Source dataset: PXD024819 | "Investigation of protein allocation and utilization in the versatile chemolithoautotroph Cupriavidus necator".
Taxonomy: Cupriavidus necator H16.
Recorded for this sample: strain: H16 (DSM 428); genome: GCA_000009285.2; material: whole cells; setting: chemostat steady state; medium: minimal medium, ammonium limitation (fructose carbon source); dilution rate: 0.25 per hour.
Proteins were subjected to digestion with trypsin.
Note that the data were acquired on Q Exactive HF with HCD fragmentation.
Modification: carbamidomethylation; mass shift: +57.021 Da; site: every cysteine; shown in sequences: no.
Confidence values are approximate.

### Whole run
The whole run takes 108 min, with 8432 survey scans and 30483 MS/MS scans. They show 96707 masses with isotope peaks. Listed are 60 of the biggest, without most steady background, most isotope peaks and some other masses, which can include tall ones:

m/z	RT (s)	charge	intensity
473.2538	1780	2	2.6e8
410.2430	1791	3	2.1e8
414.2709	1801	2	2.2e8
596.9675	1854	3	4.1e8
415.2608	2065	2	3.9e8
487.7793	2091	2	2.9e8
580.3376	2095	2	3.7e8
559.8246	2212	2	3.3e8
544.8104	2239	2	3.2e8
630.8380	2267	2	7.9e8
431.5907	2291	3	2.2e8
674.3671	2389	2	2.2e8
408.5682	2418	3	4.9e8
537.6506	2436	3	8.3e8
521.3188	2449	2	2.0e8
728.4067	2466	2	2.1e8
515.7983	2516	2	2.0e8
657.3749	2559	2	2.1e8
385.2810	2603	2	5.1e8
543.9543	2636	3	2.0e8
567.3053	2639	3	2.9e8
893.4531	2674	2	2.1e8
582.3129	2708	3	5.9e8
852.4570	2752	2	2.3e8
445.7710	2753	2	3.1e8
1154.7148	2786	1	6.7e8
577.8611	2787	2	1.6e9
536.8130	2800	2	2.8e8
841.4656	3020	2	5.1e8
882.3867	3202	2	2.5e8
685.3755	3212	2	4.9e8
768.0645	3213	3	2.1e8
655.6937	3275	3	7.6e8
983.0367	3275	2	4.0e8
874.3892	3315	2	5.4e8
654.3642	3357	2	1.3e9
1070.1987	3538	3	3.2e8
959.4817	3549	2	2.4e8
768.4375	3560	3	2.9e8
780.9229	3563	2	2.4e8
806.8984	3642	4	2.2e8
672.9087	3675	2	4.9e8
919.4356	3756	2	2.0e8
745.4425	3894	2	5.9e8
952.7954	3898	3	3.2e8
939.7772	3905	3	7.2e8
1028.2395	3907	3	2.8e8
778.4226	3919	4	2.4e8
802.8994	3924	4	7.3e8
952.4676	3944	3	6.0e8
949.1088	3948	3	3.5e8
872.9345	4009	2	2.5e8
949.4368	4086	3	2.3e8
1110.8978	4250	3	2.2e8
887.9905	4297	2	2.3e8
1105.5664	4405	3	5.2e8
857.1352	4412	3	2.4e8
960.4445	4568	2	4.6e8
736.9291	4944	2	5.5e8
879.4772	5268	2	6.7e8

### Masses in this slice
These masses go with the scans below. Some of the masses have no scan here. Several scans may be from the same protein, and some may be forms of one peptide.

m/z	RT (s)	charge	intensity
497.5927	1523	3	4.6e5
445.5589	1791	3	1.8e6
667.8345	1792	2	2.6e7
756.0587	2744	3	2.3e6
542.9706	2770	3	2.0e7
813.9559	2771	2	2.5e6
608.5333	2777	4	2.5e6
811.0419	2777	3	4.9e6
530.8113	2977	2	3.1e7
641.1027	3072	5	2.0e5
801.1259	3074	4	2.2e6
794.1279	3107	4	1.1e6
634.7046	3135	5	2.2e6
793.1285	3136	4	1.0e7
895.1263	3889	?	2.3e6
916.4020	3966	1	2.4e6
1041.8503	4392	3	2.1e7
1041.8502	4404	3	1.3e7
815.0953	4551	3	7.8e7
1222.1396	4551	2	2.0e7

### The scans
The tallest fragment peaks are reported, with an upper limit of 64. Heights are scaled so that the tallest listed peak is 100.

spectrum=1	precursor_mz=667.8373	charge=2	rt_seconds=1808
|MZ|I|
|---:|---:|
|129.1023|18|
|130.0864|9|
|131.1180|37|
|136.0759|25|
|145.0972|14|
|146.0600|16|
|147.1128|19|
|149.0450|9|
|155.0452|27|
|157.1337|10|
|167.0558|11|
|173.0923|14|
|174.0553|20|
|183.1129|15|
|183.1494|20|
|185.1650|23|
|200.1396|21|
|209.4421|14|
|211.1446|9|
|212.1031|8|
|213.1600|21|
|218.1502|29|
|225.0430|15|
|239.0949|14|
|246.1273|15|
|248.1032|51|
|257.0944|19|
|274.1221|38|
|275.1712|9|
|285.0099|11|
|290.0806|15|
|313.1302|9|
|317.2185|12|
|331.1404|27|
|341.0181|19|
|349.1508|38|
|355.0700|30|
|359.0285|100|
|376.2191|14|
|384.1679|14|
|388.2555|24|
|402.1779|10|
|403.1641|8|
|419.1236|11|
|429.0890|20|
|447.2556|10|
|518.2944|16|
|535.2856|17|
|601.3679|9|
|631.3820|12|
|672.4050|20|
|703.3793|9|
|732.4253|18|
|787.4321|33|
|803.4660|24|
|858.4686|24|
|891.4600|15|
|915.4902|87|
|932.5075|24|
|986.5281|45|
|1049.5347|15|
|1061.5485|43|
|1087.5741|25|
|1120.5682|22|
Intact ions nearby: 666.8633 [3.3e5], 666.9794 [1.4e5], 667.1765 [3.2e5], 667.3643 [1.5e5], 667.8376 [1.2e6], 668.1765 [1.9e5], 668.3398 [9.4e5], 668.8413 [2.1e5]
Putative peptide: LCEEATLAATAGK (prob. 0.98)
Protein: Carbohydrate kinase (frcK, Q0K134)
Marked peaks:
- y11, 1061.5485
- b2, 274.1221
- y10, 932.5075
- y9, 803.4660
- y1, 147.1128
- y1-H2O, 129.1023
- y8, 732.4253
- y6, 518.2944
- a2, 246.1273
- y4, 376.2191
- y7, 631.3820
- int CEE, 419.1236
- y5, 447.2556
- y3, 275.1712
- y1-NH3, 130.0864
- b3, 403.1641

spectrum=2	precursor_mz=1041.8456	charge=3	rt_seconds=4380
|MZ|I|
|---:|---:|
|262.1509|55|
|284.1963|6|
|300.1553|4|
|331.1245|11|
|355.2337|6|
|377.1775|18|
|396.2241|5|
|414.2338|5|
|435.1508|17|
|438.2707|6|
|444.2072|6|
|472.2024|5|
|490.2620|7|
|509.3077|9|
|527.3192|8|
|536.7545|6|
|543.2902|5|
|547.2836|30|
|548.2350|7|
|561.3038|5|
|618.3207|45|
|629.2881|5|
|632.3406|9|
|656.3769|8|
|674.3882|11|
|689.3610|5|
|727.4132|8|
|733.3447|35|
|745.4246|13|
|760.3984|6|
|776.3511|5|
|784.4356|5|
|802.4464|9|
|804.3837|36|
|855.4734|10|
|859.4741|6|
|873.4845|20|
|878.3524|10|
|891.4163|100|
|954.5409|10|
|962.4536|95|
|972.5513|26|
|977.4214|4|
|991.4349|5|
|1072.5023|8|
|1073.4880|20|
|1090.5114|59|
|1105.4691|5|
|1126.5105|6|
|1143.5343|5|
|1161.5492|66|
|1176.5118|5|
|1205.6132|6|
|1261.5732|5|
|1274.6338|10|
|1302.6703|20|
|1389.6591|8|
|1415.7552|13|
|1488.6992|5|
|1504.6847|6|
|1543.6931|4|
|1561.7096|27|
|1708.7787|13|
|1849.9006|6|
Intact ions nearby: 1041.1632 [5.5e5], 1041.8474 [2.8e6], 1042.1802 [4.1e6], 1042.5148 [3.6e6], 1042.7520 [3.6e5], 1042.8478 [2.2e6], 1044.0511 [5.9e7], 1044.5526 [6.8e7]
Putative peptide: LGIATAFAGAVSQDLFGDDLAQASADAGLDSR (prob. 0.99)
Protein: Carbohydrate kinase (frcK, Q0K134)
Marked peaks:
- y9, 891.4163
- y10, 962.4536
- y12, 1161.5492
- y11, 1090.5114
- y2, 262.1509
- y6, 618.3207
- y8, 804.3837
- y7, 733.3447
- y5, 547.2836
- y16, 1561.7096
- b11, 972.5513
- b10, 873.4845
- b14, 1302.6703
- y11-NH3, 1073.4880
- y3, 377.1775
- int FGDD, 435.1508
- b15, 1415.7552
- b8, 745.4246
- y17, 1708.7787
- b7, 674.3882
- int SQD, 331.1245
- b11-H2O, 954.5409
- b10-H2O, 855.4734
- y13, 1274.6338
- b6-H2O, 509.3077
- b9, 802.4464
- y14, 1389.6591
- b8-H2O, 727.4132
- y11-H2O, 1072.5023
- b6, 527.3192
- b7-H2O, 656.3769
- y4, 490.2620
- b5-H2O, 438.2707
- y15, 1504.6847
- y11-H2O++, 536.7545
- b4, 355.2337
- b19, 1849.9006
- b3, 284.1963
- int SQDL, 444.2072
- b9-H2O, 784.4356
- y12-H2O, 1143.5343
- int DLA, 300.1553
- y16-H2O, 1543.6931

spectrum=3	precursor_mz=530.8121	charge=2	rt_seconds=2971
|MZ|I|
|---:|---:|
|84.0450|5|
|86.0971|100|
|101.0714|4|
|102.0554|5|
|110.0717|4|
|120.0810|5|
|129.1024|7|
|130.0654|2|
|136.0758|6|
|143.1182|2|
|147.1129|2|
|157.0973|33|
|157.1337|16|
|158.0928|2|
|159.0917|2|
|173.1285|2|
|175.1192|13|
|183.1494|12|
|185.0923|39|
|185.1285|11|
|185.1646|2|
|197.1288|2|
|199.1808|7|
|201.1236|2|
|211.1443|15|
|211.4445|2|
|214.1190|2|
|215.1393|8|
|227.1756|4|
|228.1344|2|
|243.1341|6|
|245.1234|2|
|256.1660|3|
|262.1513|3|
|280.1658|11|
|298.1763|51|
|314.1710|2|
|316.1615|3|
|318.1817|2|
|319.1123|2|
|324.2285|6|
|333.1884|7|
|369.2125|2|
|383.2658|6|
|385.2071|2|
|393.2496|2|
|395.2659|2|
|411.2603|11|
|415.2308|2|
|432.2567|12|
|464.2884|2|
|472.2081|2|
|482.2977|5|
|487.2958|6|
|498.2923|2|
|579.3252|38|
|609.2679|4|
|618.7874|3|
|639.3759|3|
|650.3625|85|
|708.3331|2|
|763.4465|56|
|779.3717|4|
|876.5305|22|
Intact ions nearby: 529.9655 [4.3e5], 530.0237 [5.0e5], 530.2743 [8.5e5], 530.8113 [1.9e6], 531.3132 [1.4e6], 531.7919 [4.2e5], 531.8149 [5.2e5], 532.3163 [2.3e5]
Putative peptide: SPLLAFVASR (prob. 0.99)
Protein: Carbohydrate kinase (frcK, Q0K134)
Marked peaks:
- imm(L/I), 86.0971
- y6, 650.3625
- y7, 763.4465
- b3, 298.1763
- b2, 185.0923
- y5, 579.3252
- a2, 157.0973
- y8, 876.5305
- int LA-CO, 157.1337
- int PL, 211.1443
- y1, 175.1192
- int PL-CO, 183.1494
- y4, 432.2567
- b4, 411.2603
- b3-H2O, 280.1658
- int LA, 185.1285
- int LL-CO, 199.1808
- y3, 333.1884
- a4, 383.2658
- int PLL, 324.2285
- y9++, 487.2958
- imm(F), 120.0810
- b5, 482.2977
- int LL, 227.1756
- y3-NH3, 316.1615
- y2, 262.1513
- int PLLA, 395.2659
- int AFV, 318.1817
- b4-H2O, 393.2496
- b5-H2O, 464.2884
- y1-NH3, 158.0928
- y2-NH3, 245.1234
- y4-NH3, 415.2308

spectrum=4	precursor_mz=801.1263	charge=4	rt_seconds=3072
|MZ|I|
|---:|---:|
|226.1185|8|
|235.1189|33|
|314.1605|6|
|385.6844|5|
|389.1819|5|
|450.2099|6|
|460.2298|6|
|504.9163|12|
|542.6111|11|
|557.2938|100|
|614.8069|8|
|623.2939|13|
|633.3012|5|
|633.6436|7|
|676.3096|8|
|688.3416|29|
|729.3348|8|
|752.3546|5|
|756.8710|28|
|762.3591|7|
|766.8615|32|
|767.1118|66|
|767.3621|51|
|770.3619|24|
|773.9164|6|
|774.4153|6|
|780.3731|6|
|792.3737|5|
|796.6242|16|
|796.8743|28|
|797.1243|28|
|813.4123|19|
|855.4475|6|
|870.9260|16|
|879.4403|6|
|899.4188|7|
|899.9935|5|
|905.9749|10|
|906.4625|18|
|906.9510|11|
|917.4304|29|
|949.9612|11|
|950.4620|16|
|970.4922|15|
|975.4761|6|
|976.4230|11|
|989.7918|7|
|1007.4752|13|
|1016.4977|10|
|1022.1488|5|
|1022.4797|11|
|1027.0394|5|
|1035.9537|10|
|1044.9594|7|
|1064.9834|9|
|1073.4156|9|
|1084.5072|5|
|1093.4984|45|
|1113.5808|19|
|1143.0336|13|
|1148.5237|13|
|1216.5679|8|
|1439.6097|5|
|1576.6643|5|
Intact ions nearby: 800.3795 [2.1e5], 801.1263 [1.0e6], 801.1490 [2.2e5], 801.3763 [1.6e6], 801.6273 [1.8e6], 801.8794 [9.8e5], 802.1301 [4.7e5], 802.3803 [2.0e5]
Putative peptide: HPPQYFFVGDDSADLHFDPARLPEGW[+31.9898]R (prob. 0.85); alternatively none of these (prob. 0.15)
Protein: Carbohydrate kinase (frcK, Q0K134)
Marked peaks:
- y9++, 557.2938
- y26++++ isotope, 767.1118
- y26++++ 2nd isotope, 767.3621
- b2, 235.1189
- y26++++, 766.8615
- b7, 917.4304
- y11++, 688.3416
- y12++, 756.8710
- precursor-NH3++++, 796.8743
- precursor-NH3++++ isotope, 797.1243
- b6, 770.3619
- y9, 1113.5808
- y13++, 813.4123
- y14++, 870.9260
- precursor-H2O++++, 796.6242
- y16++ isotope, 950.4620
- y20++, 1143.0336
- y17++, 1007.4752
- b5, 623.2939
- y12+++, 504.9163
- y16++, 949.9612
- y13+++, 542.6111
- y26+++ isotope, 1022.4797
- b8, 1016.4977
- b18-H2O++, 1035.9537
- y18++, 1064.9834
- int PQ, 226.1185
- y21++, 1216.5679
- y10++, 614.8069
- y5, 676.3096
- y25+++, 989.7918
- b7-H2O, 899.4188
- b18++, 1044.9594
- y16+++, 633.6436
- y20+++, 762.3591
- b3-H2O, 314.1605
- y3, 450.2099
- int PPQYFF, 780.3731
- b4, 460.2298
- b6-H2O, 752.3546
- y26+++, 1022.1488
- b14, 1576.6643
- int PQY, 389.1819
- b6++, 385.6844
- int PPQYF, 633.3012

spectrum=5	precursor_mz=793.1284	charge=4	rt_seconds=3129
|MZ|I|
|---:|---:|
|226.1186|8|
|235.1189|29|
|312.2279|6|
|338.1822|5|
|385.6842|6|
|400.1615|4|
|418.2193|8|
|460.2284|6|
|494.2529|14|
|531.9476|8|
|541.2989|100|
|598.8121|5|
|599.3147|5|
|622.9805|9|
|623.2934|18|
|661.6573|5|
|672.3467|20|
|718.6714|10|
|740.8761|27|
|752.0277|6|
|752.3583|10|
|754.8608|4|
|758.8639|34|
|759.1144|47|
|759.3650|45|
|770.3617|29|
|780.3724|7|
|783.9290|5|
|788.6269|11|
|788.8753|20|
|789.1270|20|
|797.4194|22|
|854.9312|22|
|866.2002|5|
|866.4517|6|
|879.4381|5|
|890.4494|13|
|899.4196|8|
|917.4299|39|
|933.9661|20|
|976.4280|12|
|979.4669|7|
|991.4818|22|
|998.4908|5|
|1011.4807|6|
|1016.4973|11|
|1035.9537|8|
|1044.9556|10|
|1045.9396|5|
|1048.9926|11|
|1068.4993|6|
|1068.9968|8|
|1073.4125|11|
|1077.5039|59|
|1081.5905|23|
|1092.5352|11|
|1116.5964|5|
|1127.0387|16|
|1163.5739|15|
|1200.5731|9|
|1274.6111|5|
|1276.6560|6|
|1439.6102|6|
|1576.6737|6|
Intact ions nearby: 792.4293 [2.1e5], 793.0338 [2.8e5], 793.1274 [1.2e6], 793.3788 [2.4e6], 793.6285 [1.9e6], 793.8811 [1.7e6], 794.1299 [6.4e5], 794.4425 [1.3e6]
Against scan 4, the neutral mass is about 31.99 Da lighter. Shared peaks include scan 4's b4, b5, b6, b6++, b7, b8, b14 and b18++. Shifted by that mass, divided by the ion's charge: that scan's y3 to 418.2193, y9 to 1081.5905, y9++ to 541.2989, y10++ to 598.8121, y11++ to 672.3467.
Putative peptide: HPPQYFFVGDDSADLHFDPARLPEGWR (prob. 0.99)
Protein: Carbohydrate kinase (frcK, Q0K134)
Marked peaks:
- y9++, 541.2989
- y19++, 1077.5039
- y26++++ isotope, 759.1144
- y26++++ 2nd isotope, 759.3650
- b7, 917.4299
- y26++++, 758.8639
- b2, 235.1189
- b6, 770.3617
- y12++, 740.8761
- y9, 1081.5905
- y17++, 991.4818
- y14++, 854.9312
- y13++, 797.4194
- precursor-NH3++++ isotope, 789.1270
- y11++, 672.3467
- precursor-NH3++++, 788.8753
- y16++, 933.9661
- b5, 623.2934
- y20++, 1127.0387
- y12+++, 494.2529
- y15++, 890.4494
- y18++, 1048.9926
- precursor-H2O++++, 788.6269
- b8, 1016.4973
- b18++, 1044.9556
- b6-H2O, 752.3583
- y19+++, 718.6714
- y16+++, 622.9805
- y21++, 1200.5731
- y3, 418.2193
- y19-NH3++, 1068.9968
- int PQ, 226.1186
- y13+++, 531.9476
- b7-H2O, 899.4196
- b18-H2O++, 1035.9537
- int PPQYFF, 780.3724
- b6++, 385.6842
- y26+++, 1011.4807
- b4, 460.2284
- y19-H2O++, 1068.4993
- b14, 1576.6737
- y10++ isotope, 599.3147
- y10++, 598.8121
- b8-H2O, 998.4908
- int HFD, 400.1615

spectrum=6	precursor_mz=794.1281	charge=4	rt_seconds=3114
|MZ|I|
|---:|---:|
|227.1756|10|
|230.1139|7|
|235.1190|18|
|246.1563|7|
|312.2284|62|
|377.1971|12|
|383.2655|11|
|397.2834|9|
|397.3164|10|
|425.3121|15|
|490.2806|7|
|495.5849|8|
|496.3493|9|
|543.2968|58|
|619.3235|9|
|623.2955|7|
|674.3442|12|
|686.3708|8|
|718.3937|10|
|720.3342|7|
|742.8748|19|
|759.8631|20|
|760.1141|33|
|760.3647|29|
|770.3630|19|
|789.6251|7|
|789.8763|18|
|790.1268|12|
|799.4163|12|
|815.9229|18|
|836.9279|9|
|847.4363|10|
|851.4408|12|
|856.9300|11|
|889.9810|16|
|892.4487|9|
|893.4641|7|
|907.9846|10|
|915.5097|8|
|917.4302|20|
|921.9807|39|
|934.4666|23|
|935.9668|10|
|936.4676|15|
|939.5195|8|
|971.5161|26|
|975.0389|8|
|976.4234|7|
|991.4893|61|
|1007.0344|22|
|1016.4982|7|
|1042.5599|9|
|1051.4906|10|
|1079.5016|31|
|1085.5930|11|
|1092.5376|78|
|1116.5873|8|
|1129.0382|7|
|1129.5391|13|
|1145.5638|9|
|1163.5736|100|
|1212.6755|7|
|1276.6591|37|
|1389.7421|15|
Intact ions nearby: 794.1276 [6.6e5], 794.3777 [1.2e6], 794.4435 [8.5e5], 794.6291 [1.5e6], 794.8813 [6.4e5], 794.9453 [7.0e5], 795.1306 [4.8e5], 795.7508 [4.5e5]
Putative peptide: HPPQYFFVGDDSADLHFDPARLPEGW[+3.9949]R (prob. 0.35); alternatively none of these (prob. 0.65)
Protein: Carbohydrate kinase (frcK, Q0K134), if the peptide is right
Marked peaks:
- y9++, 543.2968
- y26++++ isotope, 760.1141
- y19++, 1079.5016
- y26++++ 2nd isotope, 760.3647
- y8-NH3, 971.5161
- y26++++, 759.8631
- b7, 917.4302
- y12++, 742.8748
- b6, 770.3630
- b2, 235.1190
- precursor-NH3++++, 789.8763
- y16++ isotope, 936.4676
- y20++ isotope, 1129.5391
- y13++, 799.4163
- y11++, 674.3442
- precursor-NH3++++ isotope, 790.1268
- y14++, 856.9300
- y9, 1085.5930
- y16++, 935.9668
- y15++, 892.4487
- y12+++, 495.5849
- b8, 1016.4982
- y20++, 1129.0382
- b5, 623.2955
- precursor-H2O++++, 789.6251

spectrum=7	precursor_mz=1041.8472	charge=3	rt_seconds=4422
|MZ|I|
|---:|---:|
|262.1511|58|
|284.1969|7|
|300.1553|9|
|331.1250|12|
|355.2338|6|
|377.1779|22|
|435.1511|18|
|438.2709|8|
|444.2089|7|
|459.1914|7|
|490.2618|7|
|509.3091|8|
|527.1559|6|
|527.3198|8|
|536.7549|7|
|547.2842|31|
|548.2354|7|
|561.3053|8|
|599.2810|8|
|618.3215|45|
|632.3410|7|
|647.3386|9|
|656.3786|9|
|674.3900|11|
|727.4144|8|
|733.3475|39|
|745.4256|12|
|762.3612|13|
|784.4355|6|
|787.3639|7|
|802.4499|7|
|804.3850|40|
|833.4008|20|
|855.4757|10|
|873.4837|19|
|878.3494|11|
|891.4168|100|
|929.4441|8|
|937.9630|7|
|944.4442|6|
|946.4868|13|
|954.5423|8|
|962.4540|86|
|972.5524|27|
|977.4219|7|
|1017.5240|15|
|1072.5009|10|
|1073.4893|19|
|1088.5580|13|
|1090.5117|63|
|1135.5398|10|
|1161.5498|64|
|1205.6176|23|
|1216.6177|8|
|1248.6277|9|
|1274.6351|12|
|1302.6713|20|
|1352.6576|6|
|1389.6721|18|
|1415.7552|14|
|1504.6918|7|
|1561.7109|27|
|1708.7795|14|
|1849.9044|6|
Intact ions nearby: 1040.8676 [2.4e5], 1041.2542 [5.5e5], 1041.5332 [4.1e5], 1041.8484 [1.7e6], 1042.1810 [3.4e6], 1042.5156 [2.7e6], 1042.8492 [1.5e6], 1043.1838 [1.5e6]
The same precursor as scan 2. The peaks in common include that scan's y10, y11, y12, y13, y14, y15, y16 and y17.
Putative peptide: LGIATAFAGAVSQDLFGDDLAQASADAGLDSR (prob. 0.99)
Protein: Carbohydrate kinase (frcK, Q0K134)
Marked peaks:
- y9, 891.4168
- y10, 962.4540
- y12, 1161.5498
- y11, 1090.5117
- y2, 262.1511
- y6, 618.3215
- y8, 804.3850
- y7, 733.3475
- y5, 547.2842
- b11, 972.5524
- y16, 1561.7109
- y3, 377.1779
- b14, 1302.6713
- y11-NH3, 1073.4893
- b10, 873.4837
- int FGDD, 435.1511
- y14, 1389.6721
- b15, 1415.7552
- y17, 1708.7795
- b8, 745.4256
- y13, 1274.6351
- int SQD, 331.1250
- b7, 674.3900
- b10-H2O, 855.4757
- y11-H2O, 1072.5009
- b7-H2O, 656.3786
- int DLA, 300.1553
- b6-H2O, 509.3091
- b6, 527.3198
- b8-H2O, 727.4144
- b11-H2O, 954.5423
- b5-H2O, 438.2709
- y11-H2O++, 536.7549
- y4, 490.2618
- int SQDL, 444.2089
- y8-NH3, 787.3639
- b9, 802.4499
- b3, 284.1969
- y15, 1504.6918
- b9-H2O, 784.4355
- y10-H2O, 944.4442
- b19, 1849.9044
- b4, 355.2338

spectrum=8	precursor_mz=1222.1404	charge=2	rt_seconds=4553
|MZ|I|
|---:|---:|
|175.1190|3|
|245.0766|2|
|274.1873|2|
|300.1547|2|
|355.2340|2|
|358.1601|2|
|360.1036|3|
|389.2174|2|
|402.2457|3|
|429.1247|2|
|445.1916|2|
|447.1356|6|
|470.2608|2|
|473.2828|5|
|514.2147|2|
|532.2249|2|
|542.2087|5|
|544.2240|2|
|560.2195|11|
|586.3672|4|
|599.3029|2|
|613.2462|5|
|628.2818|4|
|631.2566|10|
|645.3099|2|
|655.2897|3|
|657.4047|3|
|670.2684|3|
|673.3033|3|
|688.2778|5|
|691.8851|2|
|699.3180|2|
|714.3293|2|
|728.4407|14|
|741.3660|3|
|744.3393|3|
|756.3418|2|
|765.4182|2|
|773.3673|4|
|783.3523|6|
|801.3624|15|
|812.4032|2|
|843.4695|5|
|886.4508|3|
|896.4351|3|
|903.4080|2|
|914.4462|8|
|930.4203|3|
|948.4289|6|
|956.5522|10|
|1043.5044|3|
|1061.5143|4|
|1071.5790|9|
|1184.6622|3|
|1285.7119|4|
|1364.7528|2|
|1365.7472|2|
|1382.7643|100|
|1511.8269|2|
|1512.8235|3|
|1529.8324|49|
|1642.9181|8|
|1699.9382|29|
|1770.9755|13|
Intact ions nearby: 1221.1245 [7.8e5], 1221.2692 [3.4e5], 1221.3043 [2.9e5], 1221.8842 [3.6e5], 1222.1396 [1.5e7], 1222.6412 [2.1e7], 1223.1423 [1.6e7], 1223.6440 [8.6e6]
Putative peptide: ISDEDLAGLFPTLDIDAALAQVR (prob. 0.99)
Protein: Carbohydrate kinase (frcK, Q0K134)
Marked peaks:
- y13, 1382.7643
- y14, 1529.8324
- y16, 1699.9382
- b8, 801.3624
- y7, 728.4407
- y17, 1770.9755
- b5, 560.2195
- y9, 956.5522
- y10, 1071.5790
- b9, 914.4462
- y15, 1642.9181
- b8-H2O, 783.3523
- int SDED, 447.1356
- y4, 473.2828
- y8, 843.4695
- b5-H2O, 542.2087
- y12, 1285.7119
- b10, 1061.5143
- y5, 586.3672
- a8, 773.3673
- y11, 1184.6622
- y3, 402.2457
- y6, 657.4047
- b7, 744.3393
- b9-H2O, 896.4351
- b6, 673.3033
- int DED, 360.1036
- a9, 886.4508
- y14-H2O isotope, 1512.8235
- y1, 175.1190
- b10-H2O, 1043.5044
- b6-H2O, 655.2897
- a5, 532.2249
- y13-NH3, 1365.7472
- y2, 274.1873
- y13-H2O, 1364.7528
- int DLA, 300.1547
- int DE, 245.0766
- y13++, 691.8851
- y14++, 765.4182
- a6, 645.3099
- b4, 445.1916
- y14-H2O, 1511.8269
- int EDL, 358.1601
- int LAGL, 355.2340
- int AGLF, 389.2174

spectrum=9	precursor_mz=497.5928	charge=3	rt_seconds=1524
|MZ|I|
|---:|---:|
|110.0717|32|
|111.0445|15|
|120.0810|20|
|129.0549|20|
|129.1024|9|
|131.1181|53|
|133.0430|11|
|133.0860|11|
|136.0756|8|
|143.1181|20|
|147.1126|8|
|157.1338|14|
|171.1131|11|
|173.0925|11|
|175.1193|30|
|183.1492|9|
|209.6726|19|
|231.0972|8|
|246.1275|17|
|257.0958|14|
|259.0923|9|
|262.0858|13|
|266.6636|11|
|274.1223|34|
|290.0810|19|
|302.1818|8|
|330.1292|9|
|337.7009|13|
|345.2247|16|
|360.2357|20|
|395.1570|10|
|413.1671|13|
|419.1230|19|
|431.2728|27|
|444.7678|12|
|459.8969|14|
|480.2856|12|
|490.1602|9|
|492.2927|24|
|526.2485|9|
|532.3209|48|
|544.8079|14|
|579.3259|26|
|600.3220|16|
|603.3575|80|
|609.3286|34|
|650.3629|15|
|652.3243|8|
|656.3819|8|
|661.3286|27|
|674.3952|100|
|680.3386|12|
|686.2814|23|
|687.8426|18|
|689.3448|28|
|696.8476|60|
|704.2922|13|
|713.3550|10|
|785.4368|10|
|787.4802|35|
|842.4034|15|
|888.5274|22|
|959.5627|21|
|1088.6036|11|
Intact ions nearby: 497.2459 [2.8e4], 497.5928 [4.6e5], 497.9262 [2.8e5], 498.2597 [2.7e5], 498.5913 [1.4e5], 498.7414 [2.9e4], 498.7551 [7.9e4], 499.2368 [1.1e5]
Compared with scan 1, this peptide measures about 156.10 Da heavier. The peaks in common include that scan's b2. Moved by the same mass: that scan's y3 to 431.2728 (y4 here), y4 to 532.3209 (y5 here), y5 to 603.3575 (y6 here), y6 to 674.3952 (y7 here), y7 to 787.4802 (y8 here).
Putative peptide: LCEEATLAATAGKR (prob. 0.99)
Protein: Carbohydrate kinase (frcK, Q0K134)
Marked peaks:
- y7, 674.3952
- y6, 603.3575
- y5, 532.3209
- y8, 787.4802
- y12++, 609.3286
- b2, 274.1223
- y1, 175.1193
- y13++, 689.3448
- y4, 431.2728
- b6-H2O, 686.2814
- y9, 888.5274
- y10, 959.5627
- y3, 360.2357
- int CE, 290.0810
- int CEE, 419.1230
- a2, 246.1275
- y12-H2O++, 600.3220
- y11++, 544.8079
- y13+++, 459.8969
- b6, 704.2922
- y7++, 337.7009
- int CE-CO, 262.0858
- y9++, 444.7678
- y13-H2O++, 680.3386
- y10++, 480.2856
- imm(C(cam)), 133.0430
- y5++, 266.6636
- y11, 1088.6036
- int AT, 173.0925
- int EE, 259.0923
- int EEA, 330.1292
- int CEEA, 490.1602
- int EE-CO, 231.0972
- y6++, 302.1818
- y7-H2O, 656.3819

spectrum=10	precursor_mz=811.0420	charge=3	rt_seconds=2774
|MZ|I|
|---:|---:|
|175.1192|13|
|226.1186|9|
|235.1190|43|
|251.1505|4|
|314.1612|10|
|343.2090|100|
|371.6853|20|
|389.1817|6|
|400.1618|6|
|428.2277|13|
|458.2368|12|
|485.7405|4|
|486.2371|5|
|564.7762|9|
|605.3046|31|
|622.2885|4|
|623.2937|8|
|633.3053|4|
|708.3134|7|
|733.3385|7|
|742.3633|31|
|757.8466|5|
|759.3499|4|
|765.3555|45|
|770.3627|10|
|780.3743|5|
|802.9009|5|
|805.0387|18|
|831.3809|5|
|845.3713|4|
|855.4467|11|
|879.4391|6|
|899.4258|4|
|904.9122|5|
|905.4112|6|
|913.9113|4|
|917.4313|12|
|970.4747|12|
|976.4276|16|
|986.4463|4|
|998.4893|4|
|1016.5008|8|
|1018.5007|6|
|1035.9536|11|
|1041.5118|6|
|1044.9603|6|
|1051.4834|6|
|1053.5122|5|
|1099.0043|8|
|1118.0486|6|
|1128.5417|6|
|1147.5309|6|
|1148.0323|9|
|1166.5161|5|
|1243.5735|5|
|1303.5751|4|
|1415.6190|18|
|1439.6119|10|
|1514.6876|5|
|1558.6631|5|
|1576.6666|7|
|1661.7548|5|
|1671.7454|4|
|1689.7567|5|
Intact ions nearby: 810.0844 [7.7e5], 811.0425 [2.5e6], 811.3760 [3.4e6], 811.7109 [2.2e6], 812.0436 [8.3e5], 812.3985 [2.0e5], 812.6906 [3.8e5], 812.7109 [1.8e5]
Relative to scan 5, the neutral mass is about 738.38 Da lighter. Recurring here: that scan's b2, b5, b6, b7, b8, b14 and b18++. Moved by the same mass, divided by the ion's charge: that scan's y9 to 343.2090 (y3 here), y12++ to 371.6853 (y6++ here), y13++ to 428.2277 (y7++ here), y14++ to 485.7405 (y8++ here), y16++ to 564.7762 (y10++ here).
Putative peptide: HPPQYFFVGDDSADLHFDPAR (prob. 0.99)
Protein: Carbohydrate kinase (frcK, Q0K134)
Marked peaks:
- y3, 343.2090
- y20+++, 765.3555
- b2, 235.1190
- y5, 605.3046
- y6, 742.3633
- y6++, 371.6853
- precursor-H2O+++, 805.0387
- y13, 1415.6190
- y7++, 428.2277
- y1, 175.1192
- b7, 917.4313
- y8, 970.4747
- y4, 458.2368
- y7, 855.4467
- b18-H2O++, 1035.9536
- b3-H2O, 314.1612
- b6, 770.3627
- y20++ isotope, 1148.0323
- int PQ, 226.1186
- y10++, 564.7762
- y19++, 1099.0043
- b8, 1016.5008
- b5, 623.2937
- y13++, 708.3134
- b14, 1576.6666
- b18++, 1044.9603
- int HFD, 400.1618
- y9, 1041.5118
- y10, 1128.5417
- y20++, 1147.5309
- y16++ isotope, 905.4112
- int PQY, 389.1817
- b15, 1689.7567
- y14, 1514.6876
- y15, 1661.7548
- int PPQY, 486.2371
- int PPQYFF, 780.3743
- b14-H2O, 1558.6631
- y16++, 904.9122
- y14++, 757.8466
- y15++, 831.3809
- y11, 1243.5735
- int PPQYF, 633.3053
- b8-H2O, 998.4893
- y11++, 622.2885
- b7-H2O, 899.4258
- b16++, 913.9113
- int LH, 251.1505
- y8++, 485.7405
- b15-H2O, 1671.7454
- y17++, 986.4463
- b11, 1303.5751

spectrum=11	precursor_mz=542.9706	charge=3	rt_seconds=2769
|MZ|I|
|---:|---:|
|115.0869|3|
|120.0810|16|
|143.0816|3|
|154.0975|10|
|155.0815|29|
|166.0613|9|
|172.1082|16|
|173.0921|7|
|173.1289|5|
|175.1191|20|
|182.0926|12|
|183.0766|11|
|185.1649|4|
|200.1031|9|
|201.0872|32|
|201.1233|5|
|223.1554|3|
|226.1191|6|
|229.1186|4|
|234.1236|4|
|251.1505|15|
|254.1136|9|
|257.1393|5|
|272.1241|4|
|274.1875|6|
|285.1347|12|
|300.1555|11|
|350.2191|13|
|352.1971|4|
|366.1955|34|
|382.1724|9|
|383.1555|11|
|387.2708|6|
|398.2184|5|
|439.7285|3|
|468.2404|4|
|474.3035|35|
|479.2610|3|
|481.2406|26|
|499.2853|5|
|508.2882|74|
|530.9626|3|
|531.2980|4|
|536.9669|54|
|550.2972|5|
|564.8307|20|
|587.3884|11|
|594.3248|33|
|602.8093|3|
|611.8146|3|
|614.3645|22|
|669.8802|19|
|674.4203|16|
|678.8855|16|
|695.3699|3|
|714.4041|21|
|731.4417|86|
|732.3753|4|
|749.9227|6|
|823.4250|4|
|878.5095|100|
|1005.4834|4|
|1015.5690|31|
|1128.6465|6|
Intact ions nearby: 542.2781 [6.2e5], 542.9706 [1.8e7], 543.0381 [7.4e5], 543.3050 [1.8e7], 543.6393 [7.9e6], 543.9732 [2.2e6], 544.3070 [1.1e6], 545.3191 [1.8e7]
Putative peptide: QAAEVIHFGSISLVR (prob. 0.99)
Protein: Carbohydrate kinase (frcK, Q0K134)
Marked peaks:
- y8, 878.5095
- y7, 731.4417
- y9++, 508.2882
- precursor-H2O+++, 536.9669
- y4, 474.3035
- b7-H2O++, 366.1955
- b6-H2O, 594.3248
- int AE, 201.0872
- y9, 1015.5690
- b5-H2O, 481.2406
- y11++, 614.3645
- y13++, 714.4041
- y1, 175.1191
- y10++, 564.8307
- y12-H2O++, 669.8802
- y6, 674.4203
- a2, 172.1082
- y12++, 678.8855
- imm(F), 120.0810
- int IH, 251.1505
- int VIH, 350.2191
- int HF, 285.1347
- b2-H2O, 182.0926
- b4-NH3, 383.1555
- b2-NH3, 183.0766
- int AEV, 300.1555
- y5, 587.3884
- b4-H2O, 382.1724
- b3-NH3, 254.1136
- b2, 200.1031
- int AE-CO, 173.0921
- y2, 274.1875
- y14++, 749.9227
- y10, 1128.6465
- y3, 387.2708
- int SI-CO, 173.1289
- int SI, 201.1233
- int IHF, 398.2184
- y9-H2O++, 499.2853
- int HF-CO, 257.1393
- b9-H2O++, 468.2404
- b7-NH3, 732.3753
- int EV, 229.1186
- int AAE, 272.1241
- b8-H2O++, 439.7285
- int AA, 143.0816
- int IH-CO, 223.1554
- int EVIH, 479.2610
- int AA-CO, 115.0869
- b12-H2O++, 611.8146

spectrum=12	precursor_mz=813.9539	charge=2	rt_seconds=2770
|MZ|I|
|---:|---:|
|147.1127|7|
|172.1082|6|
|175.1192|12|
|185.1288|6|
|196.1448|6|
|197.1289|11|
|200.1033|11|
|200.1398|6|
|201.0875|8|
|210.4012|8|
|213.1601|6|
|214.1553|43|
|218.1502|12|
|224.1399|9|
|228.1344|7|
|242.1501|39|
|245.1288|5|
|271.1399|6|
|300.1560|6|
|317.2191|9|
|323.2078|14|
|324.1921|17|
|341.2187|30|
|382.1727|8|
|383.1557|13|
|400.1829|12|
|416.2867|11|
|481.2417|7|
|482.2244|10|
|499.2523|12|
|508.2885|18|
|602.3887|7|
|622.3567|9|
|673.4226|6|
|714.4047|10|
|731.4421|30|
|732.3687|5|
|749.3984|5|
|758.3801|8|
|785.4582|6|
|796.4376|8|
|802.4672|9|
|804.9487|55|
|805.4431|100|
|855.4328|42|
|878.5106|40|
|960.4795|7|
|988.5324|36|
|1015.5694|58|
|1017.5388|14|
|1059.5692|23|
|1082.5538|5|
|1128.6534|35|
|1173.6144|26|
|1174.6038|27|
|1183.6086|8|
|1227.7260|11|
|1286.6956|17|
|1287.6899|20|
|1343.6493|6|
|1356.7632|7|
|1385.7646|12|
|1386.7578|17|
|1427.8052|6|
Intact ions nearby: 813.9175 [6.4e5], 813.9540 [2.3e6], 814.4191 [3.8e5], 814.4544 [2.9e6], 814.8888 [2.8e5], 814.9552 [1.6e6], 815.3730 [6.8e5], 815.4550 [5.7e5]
The same neutral mass as scan 11, in a different charge state and at about the same time. The peaks in common include scan 11's b2, y1, y7, y8, y9, y9++, y10 and y13++.
Putative peptide: QAAEVIHFGSISLVR (prob. 0.99)
Protein: Carbohydrate kinase (frcK, Q0K134)
Marked peaks:
- precursor-NH3++, 805.4431
- y9, 1015.5694
- precursor-H2O++, 804.9487
- y8, 878.5106
- y10, 1128.6534
- y7, 731.4421
- y9++, 508.2885
- b4-NH3, 383.1557
- y1, 175.1192
- b4, 400.1829
- b5, 499.2523
- y11, 1227.7260
- b2, 200.1033
- y13++, 714.4047
- b5-NH3, 482.2244
- int AE, 201.0875
- b4-H2O, 382.1727
- y12, 1356.7632
- b5-H2O, 481.2417
- y13, 1427.8052
- int AEV, 300.1560
- a2, 172.1082
- int VI, 213.1601
- b3, 271.1399
- b7, 749.3984
- b7-NH3, 732.3687
Likely co-fragmented peptide: QIVLNAGEEASVVVAK [z=2] - y1 147.1127, y2 218.1502, b2 242.1501, y3 317.2191, b3 341.2187, y4 416.2867, y6 602.3887, y7 673.4226, y8 802.4672, y10 988.5324, y11 1059.5692, y12 1173.6144, y13 1286.6956, y14 1385.7646

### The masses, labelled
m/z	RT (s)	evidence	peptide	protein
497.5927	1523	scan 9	LCEEATLAATAGKR	frcK
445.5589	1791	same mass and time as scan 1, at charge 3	LCEEATLAATAGK	frcK
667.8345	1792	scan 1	LCEEATLAATAGK	frcK
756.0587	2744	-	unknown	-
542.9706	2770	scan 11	QAAEVIHFGSISLVR	frcK
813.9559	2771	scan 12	QAAEVIHFGSISLVR	frcK
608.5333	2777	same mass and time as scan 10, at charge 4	HPPQYFFVGDDSADLHFDPAR	frcK
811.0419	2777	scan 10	HPPQYFFVGDDSADLHFDPAR	frcK
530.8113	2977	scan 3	SPLLAFVASR	frcK
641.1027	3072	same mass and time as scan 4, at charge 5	HPPQYFFVGDDSADLHFDPARLPEGW[+31.9898]R	frcK
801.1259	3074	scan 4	HPPQYFFVGDDSADLHFDPARLPEGW[+31.9898]R	frcK
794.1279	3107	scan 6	HPPQYFFVGDDSADLHFDPARLPEGW[+3.9949]R (only a guess)	frcK, if the peptide is right
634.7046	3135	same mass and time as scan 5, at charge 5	HPPQYFFVGDDSADLHFDPARLPEGWR	frcK
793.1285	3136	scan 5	HPPQYFFVGDDSADLHFDPARLPEGWR	frcK
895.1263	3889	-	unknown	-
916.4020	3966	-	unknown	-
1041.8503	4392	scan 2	LGIATAFAGAVSQDLFGDDLAQASADAGLDSR	frcK
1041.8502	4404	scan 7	LGIATAFAGAVSQDLFGDDLAQASADAGLDSR	frcK
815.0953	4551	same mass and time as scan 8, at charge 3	ISDEDLAGLFPTLDIDAALAQVR	frcK
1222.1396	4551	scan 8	ISDEDLAGLFPTLDIDAALAQVR	frcK

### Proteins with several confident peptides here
- Scans 1, 2, 3, 4, 5, 7, 8, 9, 10, 11 and 12: 8 peptides of Carbohydrate kinase (frcK, Q0K134). These scans cover residues 44-75, 83-134, 141-154 and 186-208 of its 303 residues. Scan 6 may belong here too.